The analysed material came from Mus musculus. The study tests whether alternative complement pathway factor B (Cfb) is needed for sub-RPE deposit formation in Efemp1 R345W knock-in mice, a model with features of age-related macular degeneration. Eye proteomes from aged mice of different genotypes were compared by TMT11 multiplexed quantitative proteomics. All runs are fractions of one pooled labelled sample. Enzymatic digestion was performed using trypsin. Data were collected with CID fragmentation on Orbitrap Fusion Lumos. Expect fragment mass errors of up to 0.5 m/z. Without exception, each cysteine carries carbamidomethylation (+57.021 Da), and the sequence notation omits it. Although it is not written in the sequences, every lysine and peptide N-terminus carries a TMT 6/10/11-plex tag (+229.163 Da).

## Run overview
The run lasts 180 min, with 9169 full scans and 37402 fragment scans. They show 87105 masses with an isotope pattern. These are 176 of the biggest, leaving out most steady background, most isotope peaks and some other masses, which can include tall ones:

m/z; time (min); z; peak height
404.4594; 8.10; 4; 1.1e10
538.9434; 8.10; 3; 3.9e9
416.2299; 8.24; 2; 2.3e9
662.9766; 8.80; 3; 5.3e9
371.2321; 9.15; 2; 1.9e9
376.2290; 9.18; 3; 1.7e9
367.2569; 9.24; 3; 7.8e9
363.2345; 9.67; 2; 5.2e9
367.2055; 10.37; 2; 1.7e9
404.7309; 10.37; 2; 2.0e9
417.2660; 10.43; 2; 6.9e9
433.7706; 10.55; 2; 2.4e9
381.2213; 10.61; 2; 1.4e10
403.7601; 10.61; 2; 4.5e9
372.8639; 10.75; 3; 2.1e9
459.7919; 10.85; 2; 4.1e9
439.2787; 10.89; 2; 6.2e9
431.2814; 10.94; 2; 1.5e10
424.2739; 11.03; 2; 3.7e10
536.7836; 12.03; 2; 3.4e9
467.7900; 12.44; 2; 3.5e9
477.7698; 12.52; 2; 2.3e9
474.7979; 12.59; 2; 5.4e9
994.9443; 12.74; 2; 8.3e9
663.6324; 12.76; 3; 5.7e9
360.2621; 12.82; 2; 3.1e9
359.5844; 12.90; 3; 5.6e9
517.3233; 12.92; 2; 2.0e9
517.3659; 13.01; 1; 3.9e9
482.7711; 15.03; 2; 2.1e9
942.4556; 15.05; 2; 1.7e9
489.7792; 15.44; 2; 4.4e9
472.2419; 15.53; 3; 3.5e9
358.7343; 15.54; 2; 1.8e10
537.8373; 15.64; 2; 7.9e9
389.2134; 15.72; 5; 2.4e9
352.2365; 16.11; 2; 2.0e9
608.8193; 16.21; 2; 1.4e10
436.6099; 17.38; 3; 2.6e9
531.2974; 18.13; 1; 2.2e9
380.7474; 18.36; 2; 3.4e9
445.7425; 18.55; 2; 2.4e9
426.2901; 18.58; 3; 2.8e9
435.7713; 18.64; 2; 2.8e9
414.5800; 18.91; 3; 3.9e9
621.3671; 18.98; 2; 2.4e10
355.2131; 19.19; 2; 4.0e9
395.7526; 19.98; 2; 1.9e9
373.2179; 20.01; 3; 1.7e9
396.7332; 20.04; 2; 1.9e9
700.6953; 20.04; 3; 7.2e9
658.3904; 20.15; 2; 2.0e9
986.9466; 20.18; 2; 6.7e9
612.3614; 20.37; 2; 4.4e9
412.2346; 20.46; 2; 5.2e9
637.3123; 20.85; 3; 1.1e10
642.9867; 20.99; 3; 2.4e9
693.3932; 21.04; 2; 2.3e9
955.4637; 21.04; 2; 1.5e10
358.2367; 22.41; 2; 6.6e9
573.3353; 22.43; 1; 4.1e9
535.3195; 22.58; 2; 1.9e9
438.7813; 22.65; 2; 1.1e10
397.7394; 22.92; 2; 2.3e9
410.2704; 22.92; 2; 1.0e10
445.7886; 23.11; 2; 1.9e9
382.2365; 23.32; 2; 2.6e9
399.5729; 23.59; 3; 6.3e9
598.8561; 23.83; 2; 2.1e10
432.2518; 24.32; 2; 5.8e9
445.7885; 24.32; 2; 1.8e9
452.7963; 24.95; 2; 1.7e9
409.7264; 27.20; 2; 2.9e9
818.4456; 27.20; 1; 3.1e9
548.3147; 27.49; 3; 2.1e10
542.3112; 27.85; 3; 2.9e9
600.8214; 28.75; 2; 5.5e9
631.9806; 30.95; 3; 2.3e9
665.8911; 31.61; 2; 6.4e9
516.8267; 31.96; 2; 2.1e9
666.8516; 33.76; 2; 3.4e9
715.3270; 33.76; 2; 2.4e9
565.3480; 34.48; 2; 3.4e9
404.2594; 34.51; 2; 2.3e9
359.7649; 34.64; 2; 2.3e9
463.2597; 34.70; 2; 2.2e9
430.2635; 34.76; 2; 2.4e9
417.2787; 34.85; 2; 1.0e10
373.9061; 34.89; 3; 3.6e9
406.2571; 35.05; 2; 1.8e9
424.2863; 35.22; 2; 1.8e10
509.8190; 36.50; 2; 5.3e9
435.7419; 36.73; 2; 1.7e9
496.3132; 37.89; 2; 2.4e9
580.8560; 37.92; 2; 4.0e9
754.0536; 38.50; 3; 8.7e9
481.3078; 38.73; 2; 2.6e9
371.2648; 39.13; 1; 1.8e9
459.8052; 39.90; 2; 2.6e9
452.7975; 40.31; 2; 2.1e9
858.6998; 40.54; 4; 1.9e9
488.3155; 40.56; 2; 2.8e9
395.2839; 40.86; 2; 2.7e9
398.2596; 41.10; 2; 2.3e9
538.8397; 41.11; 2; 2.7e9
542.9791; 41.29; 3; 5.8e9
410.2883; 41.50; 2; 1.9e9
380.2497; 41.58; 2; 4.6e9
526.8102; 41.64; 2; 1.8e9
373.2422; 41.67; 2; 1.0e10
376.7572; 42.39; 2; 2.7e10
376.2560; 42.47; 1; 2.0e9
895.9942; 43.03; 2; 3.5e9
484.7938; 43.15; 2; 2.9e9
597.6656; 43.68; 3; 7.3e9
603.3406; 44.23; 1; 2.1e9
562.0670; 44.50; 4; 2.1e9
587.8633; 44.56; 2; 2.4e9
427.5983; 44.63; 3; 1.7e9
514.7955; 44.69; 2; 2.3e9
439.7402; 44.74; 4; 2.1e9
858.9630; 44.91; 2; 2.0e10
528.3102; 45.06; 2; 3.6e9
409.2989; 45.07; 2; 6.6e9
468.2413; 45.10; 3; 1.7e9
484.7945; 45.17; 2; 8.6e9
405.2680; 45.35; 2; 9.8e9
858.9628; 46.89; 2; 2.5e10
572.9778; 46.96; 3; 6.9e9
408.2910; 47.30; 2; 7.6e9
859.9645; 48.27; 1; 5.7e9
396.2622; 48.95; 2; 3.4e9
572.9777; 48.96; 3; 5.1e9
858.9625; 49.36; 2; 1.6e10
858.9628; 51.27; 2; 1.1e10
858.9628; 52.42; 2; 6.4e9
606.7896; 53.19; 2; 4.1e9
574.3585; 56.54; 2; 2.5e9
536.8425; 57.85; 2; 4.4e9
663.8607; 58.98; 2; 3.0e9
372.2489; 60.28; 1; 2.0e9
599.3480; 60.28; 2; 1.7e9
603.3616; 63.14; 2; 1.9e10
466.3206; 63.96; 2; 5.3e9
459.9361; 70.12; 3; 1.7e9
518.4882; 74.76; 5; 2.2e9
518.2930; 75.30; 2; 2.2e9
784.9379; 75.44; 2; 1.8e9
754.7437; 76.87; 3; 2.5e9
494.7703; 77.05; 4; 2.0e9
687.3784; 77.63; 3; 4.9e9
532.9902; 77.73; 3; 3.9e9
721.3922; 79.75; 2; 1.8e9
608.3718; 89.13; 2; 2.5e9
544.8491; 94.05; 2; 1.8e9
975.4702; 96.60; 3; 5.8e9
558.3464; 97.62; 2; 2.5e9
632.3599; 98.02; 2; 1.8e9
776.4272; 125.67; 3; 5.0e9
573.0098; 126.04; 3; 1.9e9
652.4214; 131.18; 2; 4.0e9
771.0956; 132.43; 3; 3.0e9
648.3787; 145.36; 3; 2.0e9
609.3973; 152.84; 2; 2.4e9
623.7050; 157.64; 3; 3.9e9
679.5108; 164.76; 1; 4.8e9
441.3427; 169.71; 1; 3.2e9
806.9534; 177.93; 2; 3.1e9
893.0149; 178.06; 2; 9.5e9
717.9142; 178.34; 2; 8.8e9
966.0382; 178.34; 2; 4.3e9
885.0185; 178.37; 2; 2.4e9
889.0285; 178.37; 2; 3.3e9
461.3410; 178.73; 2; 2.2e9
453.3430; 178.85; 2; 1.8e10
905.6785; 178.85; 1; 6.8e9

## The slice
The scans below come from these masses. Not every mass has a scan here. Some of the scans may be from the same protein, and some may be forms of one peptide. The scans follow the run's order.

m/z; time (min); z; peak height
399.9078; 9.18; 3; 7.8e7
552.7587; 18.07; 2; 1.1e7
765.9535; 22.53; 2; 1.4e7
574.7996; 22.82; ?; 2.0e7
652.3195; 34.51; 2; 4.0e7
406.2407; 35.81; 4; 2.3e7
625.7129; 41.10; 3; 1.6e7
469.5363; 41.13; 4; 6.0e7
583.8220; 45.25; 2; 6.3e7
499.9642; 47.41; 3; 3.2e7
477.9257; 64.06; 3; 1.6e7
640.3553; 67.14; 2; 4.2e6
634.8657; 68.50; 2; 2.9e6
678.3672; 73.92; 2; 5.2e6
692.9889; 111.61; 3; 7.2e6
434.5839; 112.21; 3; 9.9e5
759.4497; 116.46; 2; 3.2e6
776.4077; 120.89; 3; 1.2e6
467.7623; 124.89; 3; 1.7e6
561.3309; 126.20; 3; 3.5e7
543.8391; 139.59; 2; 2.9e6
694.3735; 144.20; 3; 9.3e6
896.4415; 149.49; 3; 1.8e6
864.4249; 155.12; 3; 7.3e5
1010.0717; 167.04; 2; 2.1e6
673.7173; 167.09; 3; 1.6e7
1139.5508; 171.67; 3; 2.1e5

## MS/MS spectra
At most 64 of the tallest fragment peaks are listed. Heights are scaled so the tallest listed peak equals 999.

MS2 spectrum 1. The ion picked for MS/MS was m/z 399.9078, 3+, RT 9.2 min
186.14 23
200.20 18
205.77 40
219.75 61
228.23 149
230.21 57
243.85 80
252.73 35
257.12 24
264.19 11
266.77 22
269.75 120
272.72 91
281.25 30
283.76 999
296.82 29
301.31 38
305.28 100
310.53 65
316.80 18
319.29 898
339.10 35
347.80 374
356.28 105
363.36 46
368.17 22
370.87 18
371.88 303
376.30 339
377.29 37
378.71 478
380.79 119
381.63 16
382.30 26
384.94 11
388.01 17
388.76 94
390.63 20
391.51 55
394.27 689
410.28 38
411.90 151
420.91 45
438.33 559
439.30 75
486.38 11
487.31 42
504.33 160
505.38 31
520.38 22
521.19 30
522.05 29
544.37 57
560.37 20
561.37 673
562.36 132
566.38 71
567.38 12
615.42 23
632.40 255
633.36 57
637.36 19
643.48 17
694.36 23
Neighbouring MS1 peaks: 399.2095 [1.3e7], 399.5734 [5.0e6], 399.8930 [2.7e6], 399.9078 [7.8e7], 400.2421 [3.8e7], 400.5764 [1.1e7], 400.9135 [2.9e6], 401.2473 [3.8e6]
Peptide: AHQAGQK
P(correct): 0.99
Matched peaks:
y1 +K	376.30
y2 +Q	504.33
y3 +G	561.37
y4 +A	632.40
y5++ +Q	380.79
b1 +A	301.31
b2 +H	438.33
b3 +Q	566.38
b3++	283.76
b4 +A	637.36
b4++	319.29
b5 +G	694.36
b5++	347.80
b6++ +Q	411.90
y2-NH3	487.31
y3-NH3	544.37
a2	410.28
precursor-H2O+++	394.27
y1 isotope	377.29
b2 isotope	439.30
y2 isotope	505.38
y3 isotope	562.36
b3 isotope	567.38
y4 isotope	633.36

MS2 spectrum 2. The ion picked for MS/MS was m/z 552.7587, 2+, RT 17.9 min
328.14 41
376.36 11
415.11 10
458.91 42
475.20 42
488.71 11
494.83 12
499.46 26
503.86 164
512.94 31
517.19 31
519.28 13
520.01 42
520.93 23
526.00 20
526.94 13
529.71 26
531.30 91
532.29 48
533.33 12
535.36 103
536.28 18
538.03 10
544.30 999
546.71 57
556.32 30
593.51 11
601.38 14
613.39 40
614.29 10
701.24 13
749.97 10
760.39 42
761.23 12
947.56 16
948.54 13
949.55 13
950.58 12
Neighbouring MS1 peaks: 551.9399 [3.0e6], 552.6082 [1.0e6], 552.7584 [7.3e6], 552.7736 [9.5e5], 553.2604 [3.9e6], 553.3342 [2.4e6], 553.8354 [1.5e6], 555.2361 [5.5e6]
Peptide: unidentified

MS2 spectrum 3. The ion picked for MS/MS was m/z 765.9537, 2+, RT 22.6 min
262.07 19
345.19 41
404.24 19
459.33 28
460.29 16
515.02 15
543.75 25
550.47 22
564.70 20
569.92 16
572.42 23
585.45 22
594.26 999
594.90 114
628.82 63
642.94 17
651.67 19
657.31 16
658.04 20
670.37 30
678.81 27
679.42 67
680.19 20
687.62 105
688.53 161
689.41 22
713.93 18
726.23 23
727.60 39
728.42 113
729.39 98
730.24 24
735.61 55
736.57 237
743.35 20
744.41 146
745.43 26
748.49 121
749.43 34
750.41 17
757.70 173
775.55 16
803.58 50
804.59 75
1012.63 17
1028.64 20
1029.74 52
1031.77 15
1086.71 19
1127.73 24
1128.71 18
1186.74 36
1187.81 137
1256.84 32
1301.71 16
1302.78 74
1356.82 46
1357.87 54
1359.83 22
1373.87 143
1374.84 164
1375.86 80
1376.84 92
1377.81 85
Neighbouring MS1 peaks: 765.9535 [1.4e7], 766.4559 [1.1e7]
Peptide: DTKPQVQTR
P(correct): 0.95
Matched peaks:
y3 +QTR	404.24
y6 +PQV	728.42
y8 +TK	1186.74
y8++	594.26
b1 +D	345.19
b3 +TK	803.58
b5 +PQ	1028.64
b6 +V	1127.73
b8 +QT	1356.82
b6 isotope	1128.71

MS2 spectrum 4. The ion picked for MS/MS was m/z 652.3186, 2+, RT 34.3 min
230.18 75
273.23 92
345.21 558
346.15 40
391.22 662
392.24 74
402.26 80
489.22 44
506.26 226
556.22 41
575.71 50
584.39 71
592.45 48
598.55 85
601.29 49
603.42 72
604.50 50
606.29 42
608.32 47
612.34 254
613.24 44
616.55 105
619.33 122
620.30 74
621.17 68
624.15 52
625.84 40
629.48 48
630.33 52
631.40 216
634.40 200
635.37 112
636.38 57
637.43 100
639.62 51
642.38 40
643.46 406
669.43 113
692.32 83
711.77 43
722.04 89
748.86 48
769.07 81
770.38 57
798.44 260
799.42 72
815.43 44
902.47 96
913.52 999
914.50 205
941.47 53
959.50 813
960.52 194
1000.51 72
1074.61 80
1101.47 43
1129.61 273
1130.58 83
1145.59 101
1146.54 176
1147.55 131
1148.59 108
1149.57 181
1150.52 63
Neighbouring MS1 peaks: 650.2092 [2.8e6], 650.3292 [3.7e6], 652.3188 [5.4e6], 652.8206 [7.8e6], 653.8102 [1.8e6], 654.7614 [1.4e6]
Peptide: DGPLGEDSER
P(correct): 0.99
Matched peaks:
y3 +SER	391.22
y4 +D	506.26
y6 +GE	692.32
y8 +PL	902.47
y9 +G	959.50
b1 +D	345.21
b2 +G	402.26
b4 +PL	612.34
b5 +G	669.43
b6 +E	798.44
b7 +D	913.52
b8 +S	1000.51
b9 +E	1129.61
y4-NH3	489.22
y9-H2O	941.47
a4	584.39
precursor-H2O++	643.46
y3 isotope	392.24
b4 isotope	613.24
b6 isotope	799.42
b7 isotope	914.50
y9 isotope	960.52
b9 isotope	1130.58

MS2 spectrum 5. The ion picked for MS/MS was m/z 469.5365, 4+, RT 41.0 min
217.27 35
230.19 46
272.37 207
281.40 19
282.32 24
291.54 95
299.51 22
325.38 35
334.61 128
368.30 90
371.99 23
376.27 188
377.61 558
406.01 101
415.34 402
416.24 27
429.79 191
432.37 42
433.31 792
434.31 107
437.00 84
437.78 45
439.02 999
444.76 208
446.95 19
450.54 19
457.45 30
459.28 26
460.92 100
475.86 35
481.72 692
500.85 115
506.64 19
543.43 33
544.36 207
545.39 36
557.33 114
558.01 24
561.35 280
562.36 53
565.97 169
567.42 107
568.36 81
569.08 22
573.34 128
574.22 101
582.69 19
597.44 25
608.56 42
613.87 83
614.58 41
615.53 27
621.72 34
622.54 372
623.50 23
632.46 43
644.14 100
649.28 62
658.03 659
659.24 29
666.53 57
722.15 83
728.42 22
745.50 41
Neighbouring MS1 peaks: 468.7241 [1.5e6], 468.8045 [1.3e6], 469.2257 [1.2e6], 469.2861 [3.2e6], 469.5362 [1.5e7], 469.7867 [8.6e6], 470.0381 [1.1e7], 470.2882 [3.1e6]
Peptide: RKEEELAQGK
P(correct): 0.99
Matched peaks:
y1 +K	376.27
y2 +G	433.31
y3 +Q	561.35
y4 +A	632.46
b3++ +RKE	437.00
b5++ +EE	565.97
b5+++	377.61
b6++ +L	622.54
b7++ +A	658.03
b7+++	439.02
b8++ +Q	722.15
b8+++	481.72
b9+++ +G	500.85
y3-NH3	544.36
y2-H2O or b6+++	415.34
y2 isotope	434.31
y3-NH3 isotope	545.39
y3 isotope	562.36

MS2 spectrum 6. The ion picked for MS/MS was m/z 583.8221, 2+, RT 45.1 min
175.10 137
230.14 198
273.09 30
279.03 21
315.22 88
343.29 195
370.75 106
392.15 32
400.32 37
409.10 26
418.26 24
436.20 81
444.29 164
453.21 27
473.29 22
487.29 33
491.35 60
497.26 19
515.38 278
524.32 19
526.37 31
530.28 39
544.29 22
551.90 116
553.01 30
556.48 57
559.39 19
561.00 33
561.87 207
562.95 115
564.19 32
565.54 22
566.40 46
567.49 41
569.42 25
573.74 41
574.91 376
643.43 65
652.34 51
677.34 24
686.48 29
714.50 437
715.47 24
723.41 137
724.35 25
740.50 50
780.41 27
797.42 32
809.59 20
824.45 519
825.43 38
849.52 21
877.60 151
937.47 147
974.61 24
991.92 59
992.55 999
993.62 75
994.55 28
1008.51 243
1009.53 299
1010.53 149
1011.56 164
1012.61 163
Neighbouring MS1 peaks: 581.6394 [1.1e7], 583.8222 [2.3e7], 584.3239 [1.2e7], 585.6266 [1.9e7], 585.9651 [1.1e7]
Peptide: LTAAQYDR
P(correct): 0.99
Matched peaks:
y1 +R	175.10
y3 +YD	453.21
y5 +AQ	652.34
y6 +A	723.41
y7 +T	824.45
b1 +L	343.29
b2 +T	444.29
b3 +A	515.38
b5 +AQ	714.50
b6 +Y	877.60
b7 +D	992.55
y2-NH3	273.09
y3-NH3	436.20
b7-H2O	974.61
a1	315.22
a3	487.29
a5	686.48
a6	849.52
precursor-H2O++	574.91
b5 isotope	715.47
y6 isotope	724.35
y7 isotope	825.43
b7 isotope	993.62

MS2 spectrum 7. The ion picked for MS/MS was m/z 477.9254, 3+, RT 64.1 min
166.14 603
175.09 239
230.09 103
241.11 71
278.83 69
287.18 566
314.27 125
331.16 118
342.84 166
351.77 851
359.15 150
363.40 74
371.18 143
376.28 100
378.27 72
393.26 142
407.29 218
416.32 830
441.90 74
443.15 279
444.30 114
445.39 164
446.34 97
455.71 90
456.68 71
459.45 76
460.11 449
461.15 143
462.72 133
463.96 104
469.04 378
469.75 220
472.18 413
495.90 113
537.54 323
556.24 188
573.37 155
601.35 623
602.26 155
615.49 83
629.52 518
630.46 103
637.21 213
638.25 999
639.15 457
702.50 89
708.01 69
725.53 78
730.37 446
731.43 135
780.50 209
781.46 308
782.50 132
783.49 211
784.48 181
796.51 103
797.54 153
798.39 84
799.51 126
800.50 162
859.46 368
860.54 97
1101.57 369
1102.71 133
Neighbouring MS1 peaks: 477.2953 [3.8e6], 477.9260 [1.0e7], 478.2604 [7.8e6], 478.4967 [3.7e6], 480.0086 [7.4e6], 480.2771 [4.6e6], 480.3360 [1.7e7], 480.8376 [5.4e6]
Peptide: ELEEEIERR
P(correct): 0.99
Matched peaks:
y1 +R	175.09
y2++ +R	166.14
y3 +E	460.11
y4++ +I	287.18
y5 +E	702.50
y5++	351.77
y6++ +E	416.32
y8++ +LE	537.54
b1 +E	359.15
b3 +LE	601.35
b4 +E	730.37
b5 +E	859.46
b7 +IE	1101.57
b8++ +R	629.52
y5-H2O++	342.84
y6-H2O++	407.29
y2 or a1	331.16
y4 or a3	573.37
y3 isotope	461.15
b3 isotope	602.26
b4 isotope	731.43
b5 isotope	860.54
b7 isotope	1102.71

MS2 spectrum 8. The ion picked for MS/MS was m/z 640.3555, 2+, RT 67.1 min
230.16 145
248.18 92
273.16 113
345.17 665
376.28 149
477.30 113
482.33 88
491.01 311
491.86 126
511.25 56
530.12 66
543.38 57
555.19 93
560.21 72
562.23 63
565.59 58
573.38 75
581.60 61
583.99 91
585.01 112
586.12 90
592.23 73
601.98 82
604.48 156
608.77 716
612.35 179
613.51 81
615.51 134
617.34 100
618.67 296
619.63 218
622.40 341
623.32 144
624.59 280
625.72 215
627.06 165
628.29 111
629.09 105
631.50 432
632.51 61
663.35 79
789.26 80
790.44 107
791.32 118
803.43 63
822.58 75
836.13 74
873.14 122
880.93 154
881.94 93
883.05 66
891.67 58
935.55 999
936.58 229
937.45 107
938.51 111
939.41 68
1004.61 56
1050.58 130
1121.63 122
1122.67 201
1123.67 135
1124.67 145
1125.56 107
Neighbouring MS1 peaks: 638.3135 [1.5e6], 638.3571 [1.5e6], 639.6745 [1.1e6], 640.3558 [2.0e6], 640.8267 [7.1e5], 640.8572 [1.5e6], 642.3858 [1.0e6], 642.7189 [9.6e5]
Peptide: NM(+15.99)INADK
P(correct): 0.80
Could also be: something unlisted, 0.20
Matched peaks:
y1 +K	376.28
y3 +AD	562.23
b3 +NM(+15.99)I	604.48
b2 or y2	491.01
b5 or y5	789.26
precursor-H2O++	631.50

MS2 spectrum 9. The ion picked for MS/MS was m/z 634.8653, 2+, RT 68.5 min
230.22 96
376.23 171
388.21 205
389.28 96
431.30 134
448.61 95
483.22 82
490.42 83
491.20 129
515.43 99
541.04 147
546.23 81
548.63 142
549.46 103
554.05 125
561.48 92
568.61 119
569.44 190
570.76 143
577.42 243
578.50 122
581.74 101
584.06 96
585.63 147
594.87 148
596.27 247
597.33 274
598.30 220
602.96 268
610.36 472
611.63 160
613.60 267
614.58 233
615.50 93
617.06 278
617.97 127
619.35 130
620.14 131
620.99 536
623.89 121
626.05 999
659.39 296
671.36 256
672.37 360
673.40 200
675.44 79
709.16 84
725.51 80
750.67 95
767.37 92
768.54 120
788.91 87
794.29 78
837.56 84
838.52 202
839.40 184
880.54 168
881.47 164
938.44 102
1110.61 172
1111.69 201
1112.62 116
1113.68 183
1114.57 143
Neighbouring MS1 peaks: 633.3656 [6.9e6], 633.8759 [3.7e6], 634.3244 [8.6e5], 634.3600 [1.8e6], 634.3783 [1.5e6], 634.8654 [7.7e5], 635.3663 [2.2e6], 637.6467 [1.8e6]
Peptide: NSLDYAK
P(correct): 0.70
Could also be: GGSLFSDK, 0.20
Another sequence also explains some of the peaks.
Matched peaks under the best match:
y1 +K	376.23
y3 +YA	610.36
y4 +D	725.51
y5 +L	838.52
b2 +NS	431.30
b4 +LD	659.39
a5	794.29
precursor-H2O++	626.05

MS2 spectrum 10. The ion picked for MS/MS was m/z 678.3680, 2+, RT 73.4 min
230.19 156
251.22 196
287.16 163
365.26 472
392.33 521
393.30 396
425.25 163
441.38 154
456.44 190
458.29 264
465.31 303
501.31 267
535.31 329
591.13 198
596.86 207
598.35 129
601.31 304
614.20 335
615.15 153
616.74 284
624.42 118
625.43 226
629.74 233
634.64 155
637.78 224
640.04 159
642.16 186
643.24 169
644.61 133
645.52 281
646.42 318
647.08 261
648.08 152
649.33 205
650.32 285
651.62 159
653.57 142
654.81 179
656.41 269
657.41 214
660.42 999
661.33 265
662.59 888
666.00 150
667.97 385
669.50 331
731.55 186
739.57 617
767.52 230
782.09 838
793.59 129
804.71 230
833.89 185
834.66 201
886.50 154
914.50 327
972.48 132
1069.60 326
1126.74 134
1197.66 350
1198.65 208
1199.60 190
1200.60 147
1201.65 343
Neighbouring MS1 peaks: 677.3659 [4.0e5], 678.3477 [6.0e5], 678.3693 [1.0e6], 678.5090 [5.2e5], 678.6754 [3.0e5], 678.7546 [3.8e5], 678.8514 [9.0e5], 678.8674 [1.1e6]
Peptide: unknown

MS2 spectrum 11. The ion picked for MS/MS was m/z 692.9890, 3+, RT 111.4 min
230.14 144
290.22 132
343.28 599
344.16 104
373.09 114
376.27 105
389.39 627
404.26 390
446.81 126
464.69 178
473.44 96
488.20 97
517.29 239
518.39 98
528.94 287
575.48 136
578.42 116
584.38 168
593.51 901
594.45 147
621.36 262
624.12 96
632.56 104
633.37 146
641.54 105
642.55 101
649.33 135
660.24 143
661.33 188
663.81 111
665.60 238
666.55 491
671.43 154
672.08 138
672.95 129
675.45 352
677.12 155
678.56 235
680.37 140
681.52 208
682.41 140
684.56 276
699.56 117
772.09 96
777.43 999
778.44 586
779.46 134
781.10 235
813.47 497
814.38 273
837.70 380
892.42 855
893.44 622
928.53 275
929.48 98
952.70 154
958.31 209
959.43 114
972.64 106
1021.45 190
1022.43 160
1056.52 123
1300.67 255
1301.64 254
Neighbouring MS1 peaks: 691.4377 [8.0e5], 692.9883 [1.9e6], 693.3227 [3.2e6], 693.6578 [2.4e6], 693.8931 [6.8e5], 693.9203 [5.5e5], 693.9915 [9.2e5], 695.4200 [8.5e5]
Peptide: IPDEEDQEDPYLNDR
P(correct): 0.99
Matched peaks:
y2 +DR	290.22
y3 +N	404.26
y4 +L	517.29
y5 +Y	680.37
y6 +P	777.43
y6++	389.39
y7 +D	892.42
y7++	446.81
y8 +E	1021.45
y9++ +Q	575.48
b1 +I	343.28
b4 +PDE	684.56
b5 +E	813.47
b6 +D	928.53
b7 +Q	1056.52
b7++	528.94
b8++ +E	593.51
b9 +D	1300.67
b10++ +P	699.56
b11++ +Y	781.10
b12++ +L	837.70
b8-H2O++	584.38
b11-H2O++	772.09
y4 isotope	518.39
y6 isotope	778.44
b5 isotope	814.38
y7 isotope	893.44
b6 isotope	929.48
b9 isotope	1301.64

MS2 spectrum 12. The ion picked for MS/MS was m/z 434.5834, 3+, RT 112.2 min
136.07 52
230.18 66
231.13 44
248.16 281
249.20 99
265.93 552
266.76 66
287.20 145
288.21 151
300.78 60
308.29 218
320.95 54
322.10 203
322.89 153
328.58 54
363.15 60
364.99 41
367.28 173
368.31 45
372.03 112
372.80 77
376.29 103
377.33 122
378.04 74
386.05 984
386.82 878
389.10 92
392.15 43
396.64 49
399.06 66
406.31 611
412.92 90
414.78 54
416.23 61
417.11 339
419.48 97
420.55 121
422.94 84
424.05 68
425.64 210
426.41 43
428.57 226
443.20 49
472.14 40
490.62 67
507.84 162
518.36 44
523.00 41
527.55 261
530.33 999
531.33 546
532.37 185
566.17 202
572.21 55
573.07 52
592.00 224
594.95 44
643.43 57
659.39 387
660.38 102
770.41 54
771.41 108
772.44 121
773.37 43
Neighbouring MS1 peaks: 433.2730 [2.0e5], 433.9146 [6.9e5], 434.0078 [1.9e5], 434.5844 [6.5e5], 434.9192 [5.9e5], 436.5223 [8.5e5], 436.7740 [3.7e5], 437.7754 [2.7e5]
Peptide: HYLEIELR
P(correct): 0.90
Matched peaks:
y2 +LR	288.21
y3 +E	417.11
y5 +EI	659.39
b1 +H	367.28
b3 +YL	643.43
b5++ +EI	443.20
b6++ +E	507.84
y4++ or b2++	265.93
y4 or b2	530.33
y6 or b4	772.44
precursor-H2O+++	428.57
immonium Y	136.07
b1 isotope	368.31
y5 isotope	660.38

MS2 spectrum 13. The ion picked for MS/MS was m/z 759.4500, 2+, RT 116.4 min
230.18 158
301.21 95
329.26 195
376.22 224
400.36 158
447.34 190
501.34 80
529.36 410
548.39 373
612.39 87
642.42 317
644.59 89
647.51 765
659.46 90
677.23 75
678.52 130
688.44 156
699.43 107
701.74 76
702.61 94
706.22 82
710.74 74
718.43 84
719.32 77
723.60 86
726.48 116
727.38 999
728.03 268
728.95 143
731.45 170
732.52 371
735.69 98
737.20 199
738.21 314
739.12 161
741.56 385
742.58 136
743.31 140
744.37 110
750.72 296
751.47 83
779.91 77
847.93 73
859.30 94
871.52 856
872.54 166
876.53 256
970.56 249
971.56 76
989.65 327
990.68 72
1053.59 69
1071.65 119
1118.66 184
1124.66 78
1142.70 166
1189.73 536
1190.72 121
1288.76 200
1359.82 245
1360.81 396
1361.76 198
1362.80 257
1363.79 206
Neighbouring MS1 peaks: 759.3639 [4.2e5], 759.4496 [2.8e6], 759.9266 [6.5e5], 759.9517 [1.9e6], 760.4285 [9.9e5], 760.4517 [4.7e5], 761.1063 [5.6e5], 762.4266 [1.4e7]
Peptide: VAELNDVTAK
P(correct): 0.99
Matched peaks:
y1 +K	376.22
y2 +A	447.34
y3 +T	548.39
y4 +V	647.51
y6 +ND	876.53
y7 +L	989.65
y8 +E	1118.66
y9 +A	1189.73
b1 +V	329.26
b2 +A	400.36
b3 +E	529.36
b4 +L	642.42
b6 +ND	871.52
b7 +V	970.56
b8 +T	1071.65
b9 +A	1142.70
b8-H2O	1053.59
b9-H2O	1124.66
a1	301.21
a3	501.34
precursor-H2O++	750.72
b6 isotope	872.54
y7 isotope	990.68
y9 isotope	1190.72

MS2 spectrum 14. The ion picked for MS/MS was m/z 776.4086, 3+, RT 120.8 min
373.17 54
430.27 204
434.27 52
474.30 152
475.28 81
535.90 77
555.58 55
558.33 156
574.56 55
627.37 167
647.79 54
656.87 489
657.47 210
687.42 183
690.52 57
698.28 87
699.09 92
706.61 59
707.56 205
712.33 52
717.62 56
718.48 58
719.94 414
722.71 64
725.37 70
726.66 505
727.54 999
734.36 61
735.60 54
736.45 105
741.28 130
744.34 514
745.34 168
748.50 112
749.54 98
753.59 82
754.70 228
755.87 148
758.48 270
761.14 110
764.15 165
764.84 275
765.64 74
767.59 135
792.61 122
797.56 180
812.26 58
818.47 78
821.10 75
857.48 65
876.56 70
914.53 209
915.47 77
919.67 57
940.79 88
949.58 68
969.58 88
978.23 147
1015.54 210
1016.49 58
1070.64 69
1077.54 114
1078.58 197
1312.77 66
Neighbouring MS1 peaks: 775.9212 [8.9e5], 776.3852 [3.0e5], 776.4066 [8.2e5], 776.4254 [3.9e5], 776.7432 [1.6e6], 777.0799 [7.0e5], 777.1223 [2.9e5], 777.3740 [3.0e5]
Peptide: NVALVAGDTGNATGLGEQGPTR
P(correct): 0.99
Matched peaks:
y3 +PTR	373.17
y4 +G	430.27
y5 +Q	558.33
y6 +E	687.42
y7 +G	744.34
y8 +L	857.48
y9 +G	914.53
y10 +T	1015.54
b4	627.37
b6 +VA	797.56
b8 +GD	969.58
b9 +T	1070.64
b12 +GNA	1312.77
b12++	656.87
b13++ +T	707.56
b16++ +GLG	821.10
b18++ +EQ	949.58
b19++ +G	978.23
b21++ +PT	1077.54
b17-H2O++	876.56
b5 or b14-H2O++	726.66
b15++ or y17-H2O++	792.61
y7 isotope	745.34
y9 isotope	915.47
y10 isotope	1016.49

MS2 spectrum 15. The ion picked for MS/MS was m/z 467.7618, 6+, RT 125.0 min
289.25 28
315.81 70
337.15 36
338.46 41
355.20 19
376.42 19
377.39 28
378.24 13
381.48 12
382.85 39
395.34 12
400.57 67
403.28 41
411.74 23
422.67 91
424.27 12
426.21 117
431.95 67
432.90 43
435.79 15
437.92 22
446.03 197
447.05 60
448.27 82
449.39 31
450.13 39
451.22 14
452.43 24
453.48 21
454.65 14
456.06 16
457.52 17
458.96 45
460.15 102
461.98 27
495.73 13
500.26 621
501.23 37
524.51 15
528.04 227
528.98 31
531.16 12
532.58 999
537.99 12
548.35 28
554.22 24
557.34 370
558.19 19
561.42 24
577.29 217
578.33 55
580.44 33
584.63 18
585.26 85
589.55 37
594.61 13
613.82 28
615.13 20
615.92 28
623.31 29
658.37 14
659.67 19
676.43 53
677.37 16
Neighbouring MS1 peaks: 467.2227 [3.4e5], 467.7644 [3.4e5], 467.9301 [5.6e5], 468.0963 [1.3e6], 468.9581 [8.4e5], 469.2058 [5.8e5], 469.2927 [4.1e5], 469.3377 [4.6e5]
Peptide: unidentified

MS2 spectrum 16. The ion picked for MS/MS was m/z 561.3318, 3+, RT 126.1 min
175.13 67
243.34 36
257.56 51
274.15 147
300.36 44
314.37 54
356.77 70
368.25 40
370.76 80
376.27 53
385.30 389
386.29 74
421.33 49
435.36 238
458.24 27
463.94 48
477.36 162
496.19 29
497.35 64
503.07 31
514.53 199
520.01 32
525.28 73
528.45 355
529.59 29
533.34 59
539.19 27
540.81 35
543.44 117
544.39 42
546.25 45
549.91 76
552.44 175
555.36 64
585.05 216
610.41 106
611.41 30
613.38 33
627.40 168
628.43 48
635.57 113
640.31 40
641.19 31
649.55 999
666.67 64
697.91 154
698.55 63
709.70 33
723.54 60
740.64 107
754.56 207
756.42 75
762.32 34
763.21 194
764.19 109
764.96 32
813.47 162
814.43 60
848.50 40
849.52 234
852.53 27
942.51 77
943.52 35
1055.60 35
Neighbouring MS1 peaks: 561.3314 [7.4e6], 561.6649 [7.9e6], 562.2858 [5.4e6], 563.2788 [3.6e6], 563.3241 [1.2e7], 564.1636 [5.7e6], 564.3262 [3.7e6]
Peptide: RQLLEGELEPLR
P(correct): 0.99
Matched peaks:
y1 +R	175.13
y3 +PL	385.30
y6 +ELE	756.42
y7 +G	813.47
y8 +E	942.51
b4	740.64
b4++	370.76
b5++ +E	435.36
b6++ +G	463.94
b9++ +ELE	649.55
b10++ +P	697.91
b11++ +L	754.56
y3-NH3	368.25
b4-NH3	723.54
b5-NH3	852.53
y9++ or b7++	528.45
y10++ or b8++	585.05
b3-NH3 or y5-NH3	610.41
y5 or b3	627.40
y7 isotope	814.43
y8 isotope	943.52

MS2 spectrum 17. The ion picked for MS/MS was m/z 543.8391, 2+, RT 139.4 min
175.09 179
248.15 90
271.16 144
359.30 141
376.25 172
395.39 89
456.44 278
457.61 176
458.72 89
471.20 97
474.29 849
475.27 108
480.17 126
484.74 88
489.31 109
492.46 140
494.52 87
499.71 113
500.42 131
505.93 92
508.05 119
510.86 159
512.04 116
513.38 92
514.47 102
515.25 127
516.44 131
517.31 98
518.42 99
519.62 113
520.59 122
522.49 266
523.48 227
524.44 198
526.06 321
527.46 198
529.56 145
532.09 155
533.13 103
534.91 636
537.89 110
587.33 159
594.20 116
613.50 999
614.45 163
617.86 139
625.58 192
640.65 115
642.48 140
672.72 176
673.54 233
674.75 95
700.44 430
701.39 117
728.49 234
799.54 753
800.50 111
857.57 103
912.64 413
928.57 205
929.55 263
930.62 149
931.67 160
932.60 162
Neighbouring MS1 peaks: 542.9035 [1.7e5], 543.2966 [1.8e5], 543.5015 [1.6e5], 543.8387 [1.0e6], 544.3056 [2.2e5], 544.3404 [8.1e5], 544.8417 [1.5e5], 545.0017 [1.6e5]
Peptide: EDLLVLR
P(correct): 0.99
Matched peaks:
y1 +R	175.09
y4 +LVL	500.42
y5 +L	613.50
y6 +D	728.49
b1 +E	359.30
b2 +D	474.29
b3 +L	587.33
b4 +L	700.44
b5 +V	799.54
b6 +L	912.64
precursor-H2O++	534.91
b2 isotope	475.27
y5 isotope	614.45
b4 isotope	701.39
b5 isotope	800.50

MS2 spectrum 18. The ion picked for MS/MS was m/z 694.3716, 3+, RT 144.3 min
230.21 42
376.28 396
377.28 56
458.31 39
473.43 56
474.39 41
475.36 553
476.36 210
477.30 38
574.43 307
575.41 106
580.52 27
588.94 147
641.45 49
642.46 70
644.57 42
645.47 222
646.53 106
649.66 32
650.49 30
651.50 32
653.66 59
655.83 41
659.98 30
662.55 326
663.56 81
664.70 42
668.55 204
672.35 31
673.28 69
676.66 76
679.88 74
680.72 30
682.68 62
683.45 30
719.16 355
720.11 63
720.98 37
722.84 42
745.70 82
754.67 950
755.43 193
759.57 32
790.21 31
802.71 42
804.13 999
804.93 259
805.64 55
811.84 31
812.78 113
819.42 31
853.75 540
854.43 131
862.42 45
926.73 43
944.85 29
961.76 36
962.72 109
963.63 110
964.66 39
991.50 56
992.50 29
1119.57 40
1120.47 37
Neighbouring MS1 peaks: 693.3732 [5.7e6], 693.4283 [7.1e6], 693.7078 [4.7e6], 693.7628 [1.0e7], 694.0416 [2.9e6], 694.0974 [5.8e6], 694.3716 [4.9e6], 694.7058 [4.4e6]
Peptide: EMSGDLEQGM(+15.99)LAVVK
P(correct): 0.99
Matched peaks:
y1 +K	376.28
y2 +V	475.36
y3 +V	574.43
y4 +A	645.47
y7 +GM(+15.99)L	962.72
b6	862.42
b7 +E	991.50
b8 +Q	1119.57
b9++ +G	588.94
b10++ +M(+15.99)	662.55
b11++ +L	719.16
b12++ +A	754.67
b13++ +V	804.13
b14++ +V	853.75
y2-NH3	458.31
y1 isotope	377.28
y2 isotope	476.36
y3 isotope	575.41
y4 isotope	646.53
b7 isotope	992.50

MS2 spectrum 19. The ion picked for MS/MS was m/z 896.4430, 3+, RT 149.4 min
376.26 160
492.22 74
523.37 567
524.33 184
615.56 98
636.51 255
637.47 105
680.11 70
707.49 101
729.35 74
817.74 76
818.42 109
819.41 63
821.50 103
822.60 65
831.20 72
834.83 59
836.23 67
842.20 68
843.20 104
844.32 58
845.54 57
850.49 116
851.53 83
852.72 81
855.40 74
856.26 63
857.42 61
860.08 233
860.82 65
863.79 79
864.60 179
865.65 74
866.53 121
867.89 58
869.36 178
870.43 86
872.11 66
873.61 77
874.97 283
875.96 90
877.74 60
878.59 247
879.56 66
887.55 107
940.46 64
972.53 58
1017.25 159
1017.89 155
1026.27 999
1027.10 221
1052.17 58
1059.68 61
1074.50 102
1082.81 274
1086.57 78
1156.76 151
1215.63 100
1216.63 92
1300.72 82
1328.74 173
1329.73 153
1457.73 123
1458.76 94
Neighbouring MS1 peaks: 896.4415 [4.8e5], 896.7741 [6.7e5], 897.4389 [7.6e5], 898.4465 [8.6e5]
Peptide: ELQENQDEIENM(+15.99)MNSIFK with an M+1 precursor
P(correct): 0.70
Could also be: ELQENQDEIENMM(+15.99)NSIFK with an M+1 precursor, 0.25
Same sequence; the site is what is uncertain.
Matched peaks under the best match:
y1 +K	376.26
y2 +F	523.37
y3 +I	636.51
y8++	615.56
y9++ +E	680.11
b7	1086.57
b8 +E	1215.63
b9 +I	1328.74
b10 +E	1457.73
b12++ +NM(+15.99)	860.08
b15++ +MNS	1026.27
b16++ +I	1082.81
b15-H2O++	1017.25
y2 isotope	524.33
y3 isotope	637.47
b8 isotope	1216.63
b9 isotope	1329.73
b10 isotope	1458.76

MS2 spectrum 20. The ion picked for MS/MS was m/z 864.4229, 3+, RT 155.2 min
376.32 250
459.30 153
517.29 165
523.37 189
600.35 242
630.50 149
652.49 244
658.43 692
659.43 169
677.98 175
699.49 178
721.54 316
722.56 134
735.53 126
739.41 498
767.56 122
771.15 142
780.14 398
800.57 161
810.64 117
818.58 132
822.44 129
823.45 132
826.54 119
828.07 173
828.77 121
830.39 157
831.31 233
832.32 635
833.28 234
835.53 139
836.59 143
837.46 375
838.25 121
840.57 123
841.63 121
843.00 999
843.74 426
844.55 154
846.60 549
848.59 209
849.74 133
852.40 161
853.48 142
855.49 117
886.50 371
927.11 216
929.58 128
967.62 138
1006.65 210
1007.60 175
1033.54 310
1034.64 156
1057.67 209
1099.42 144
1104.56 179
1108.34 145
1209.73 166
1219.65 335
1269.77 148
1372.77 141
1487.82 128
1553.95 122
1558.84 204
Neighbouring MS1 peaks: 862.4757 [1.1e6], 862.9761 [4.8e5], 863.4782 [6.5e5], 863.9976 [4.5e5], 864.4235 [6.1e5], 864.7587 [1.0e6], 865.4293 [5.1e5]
Peptide: VLSEPSSQDSLDAFM(+15.99)SEM(+15.99)K
P(correct): 0.99
Matched peaks:
y1 +K	376.32
y2 +M(+15.99)	523.37
y3 +E	652.49
y4 +S	739.41
y5 +M(+15.99)	886.50
y6 +F	1033.54
y6++	517.29
y7 +A	1104.56
y8 +D	1219.65
y12++	832.32
y15++ +PSS	967.62
b4	658.43
b7 +PSS	929.58
b8 +Q	1057.67
b11 +DSL	1372.77
b12 +D	1487.82
b13 +A	1558.84
b13++	780.14
b15++ +FM(+15.99)	927.11
b11-H2O++	677.98
b12-H2O++	735.53
b13-H2O++	771.15
b10++ or a4	630.50
b4 isotope	659.43
y6 isotope	1034.64

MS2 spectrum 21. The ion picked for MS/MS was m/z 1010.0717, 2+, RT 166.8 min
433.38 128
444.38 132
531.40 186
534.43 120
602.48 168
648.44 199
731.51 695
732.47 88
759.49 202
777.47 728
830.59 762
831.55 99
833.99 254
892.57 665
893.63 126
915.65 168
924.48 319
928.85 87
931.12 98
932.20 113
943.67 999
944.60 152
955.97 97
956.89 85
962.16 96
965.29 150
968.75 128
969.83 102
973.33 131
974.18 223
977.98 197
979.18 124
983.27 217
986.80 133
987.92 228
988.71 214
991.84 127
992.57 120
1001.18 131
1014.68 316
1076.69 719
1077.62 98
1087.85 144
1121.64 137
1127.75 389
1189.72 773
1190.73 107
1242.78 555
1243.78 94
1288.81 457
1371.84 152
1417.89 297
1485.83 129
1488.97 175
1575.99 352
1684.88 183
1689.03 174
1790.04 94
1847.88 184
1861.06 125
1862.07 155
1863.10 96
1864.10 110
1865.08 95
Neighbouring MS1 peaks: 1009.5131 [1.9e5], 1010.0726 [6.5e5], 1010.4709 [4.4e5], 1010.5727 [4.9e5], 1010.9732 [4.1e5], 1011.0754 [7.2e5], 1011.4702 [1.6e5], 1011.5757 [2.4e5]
Peptide: TISAEVLAIDENTGK
P(correct): 0.99
Matched peaks:
y2 +GK	433.38
y3 +T	534.43
y4 +N	648.44
y5 +E	777.47
y6 +D	892.57
y8 +AI	1076.69
y9 +L	1189.72
y10 +V	1288.81
y11 +E	1417.89
y12 +A	1488.97
y13 +S	1575.99
y14 +I	1689.03
b2 +TI	444.38
b3 +S	531.40
b4 +A	602.48
b5 +E	731.51
b6 +V	830.59
b7 +L	943.67
b8 +A	1014.68
b9 +I	1127.75
b10 +D	1242.78
b11 +E	1371.84
b12 +N	1485.83
y5-H2O	759.49
a7	915.65
precursor-H2O++	1001.18
b5 isotope	732.47
b6 isotope	831.55
y6 isotope	893.63
b7 isotope	944.60
y8 isotope	1077.62
y9 isotope	1190.73
b10 isotope	1243.78

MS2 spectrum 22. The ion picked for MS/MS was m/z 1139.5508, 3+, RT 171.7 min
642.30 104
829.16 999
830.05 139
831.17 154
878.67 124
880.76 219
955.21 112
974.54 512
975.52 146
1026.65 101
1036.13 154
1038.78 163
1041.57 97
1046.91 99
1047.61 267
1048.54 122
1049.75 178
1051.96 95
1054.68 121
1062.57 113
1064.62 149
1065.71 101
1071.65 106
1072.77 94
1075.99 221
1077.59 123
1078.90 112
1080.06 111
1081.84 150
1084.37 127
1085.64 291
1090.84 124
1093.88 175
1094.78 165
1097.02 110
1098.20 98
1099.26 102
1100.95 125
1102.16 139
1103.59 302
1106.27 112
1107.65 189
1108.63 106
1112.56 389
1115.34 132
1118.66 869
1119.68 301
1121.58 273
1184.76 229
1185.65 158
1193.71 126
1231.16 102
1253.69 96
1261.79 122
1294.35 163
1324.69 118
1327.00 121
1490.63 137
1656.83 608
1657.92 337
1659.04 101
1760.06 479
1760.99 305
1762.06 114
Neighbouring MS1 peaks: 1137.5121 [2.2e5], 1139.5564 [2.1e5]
Peptide: LCVSTDAAAPQAM(+15.99)VVPGGCTPIPESDLEER with an M+1 precursor
P(correct): 0.45
Could also be: LCVSTDAAAP(+15.99)QAMVVPGGCTPIPESDLEER with an M+1 precursor, 0.10; something unlisted, 0.45
Same sequence; the site is what is uncertain.
Matched peaks under the best match:
y8	974.54
y10 +PI	1184.76
y15	1656.83
y15++	829.16
y16++ +V	878.67
y20++	1100.95
b8	1047.61
b9 +A	1118.66
b15	1760.06
b15++	880.76
b20-H2O++	1107.65
y8 isotope	975.52
b8 isotope	1048.54
b9 isotope	1119.68
y10 isotope	1185.65
y15 isotope	1657.92
b15 isotope	1760.99

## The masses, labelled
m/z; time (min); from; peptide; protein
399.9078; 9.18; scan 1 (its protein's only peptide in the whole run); AHQAGQK; Cc2d1b (rests on one peptide)
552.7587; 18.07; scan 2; unknown; -
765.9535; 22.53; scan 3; DTKPQVQTR; Ppl
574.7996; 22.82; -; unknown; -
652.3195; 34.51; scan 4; DGPLGEDSER; Gys1
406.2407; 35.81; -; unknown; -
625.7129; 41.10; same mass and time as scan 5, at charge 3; RKEEELAQGK; a variant or close relative of Ppl
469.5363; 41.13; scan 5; RKEEELAQGK; a variant or close relative of Ppl
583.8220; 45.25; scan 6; LTAAQYDR; Ppl
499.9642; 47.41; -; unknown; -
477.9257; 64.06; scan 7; ELEEEIERR; Ppl
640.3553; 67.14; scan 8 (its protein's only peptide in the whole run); NM(+15.99)INADK (uncertain); Fsip2, if the peptide is right (rests on one peptide)
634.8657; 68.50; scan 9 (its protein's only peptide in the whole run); NSLDYAK (uncertain); Rasgrf1, if the peptide is right (rests on one peptide)
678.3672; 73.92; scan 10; unknown; -
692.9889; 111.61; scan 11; IPDEEDQEDPYLNDR; Fbln1
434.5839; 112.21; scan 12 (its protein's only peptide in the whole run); HYLEIELR; Begain (rests on one peptide)
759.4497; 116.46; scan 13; VAELNDVTAK; Rnf141
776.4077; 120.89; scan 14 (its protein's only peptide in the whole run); NVALVAGDTGNATGLGEQGPTR; Ecm1 (rests on one peptide)
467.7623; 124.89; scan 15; unknown; -
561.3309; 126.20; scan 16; RQLLEGELEPLR; Ppl
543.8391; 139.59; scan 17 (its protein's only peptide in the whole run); EDLLVLR; Stag1 (rests on one peptide)
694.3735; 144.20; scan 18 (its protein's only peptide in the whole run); EMSGDLEQGM(+15.99)LAVVK; Anxa11 (rests on one peptide)
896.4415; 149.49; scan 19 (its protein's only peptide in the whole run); ELQENQDEIENM(+15.99)MNSIFK with an M+1 precursor (site uncertain); Stag1 (rests on one peptide)
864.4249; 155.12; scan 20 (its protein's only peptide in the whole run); VLSEPSSQDSLDAFM(+15.99)SEM(+15.99)K; Slc4a1ap (rests on one peptide)
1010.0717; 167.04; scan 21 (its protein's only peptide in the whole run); TISAEVLAIDENTGK; Dsg3 (rests on one peptide)
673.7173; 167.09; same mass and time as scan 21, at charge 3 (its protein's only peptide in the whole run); TISAEVLAIDENTGK; Dsg3 (rests on one peptide)
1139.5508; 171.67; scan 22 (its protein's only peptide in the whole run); LCVSTDAAAPQAM(+15.99)VVPGGCTPIPESDLEER with an M+1 precursor (only a guess); Bbs9, if the peptide is right (rests on one peptide)

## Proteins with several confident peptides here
- Scans 3, 5, 6, 7 and 16: 5 peptides of Periplakin (Ppl, Q9R269) or of its close relatives.
- Scans 17 and 19: 2 peptides of Cohesin subunit SA-1 (Stag1, Q9D3E6). These scans cover residues 276-293 and 760-766 of its 1258 residues.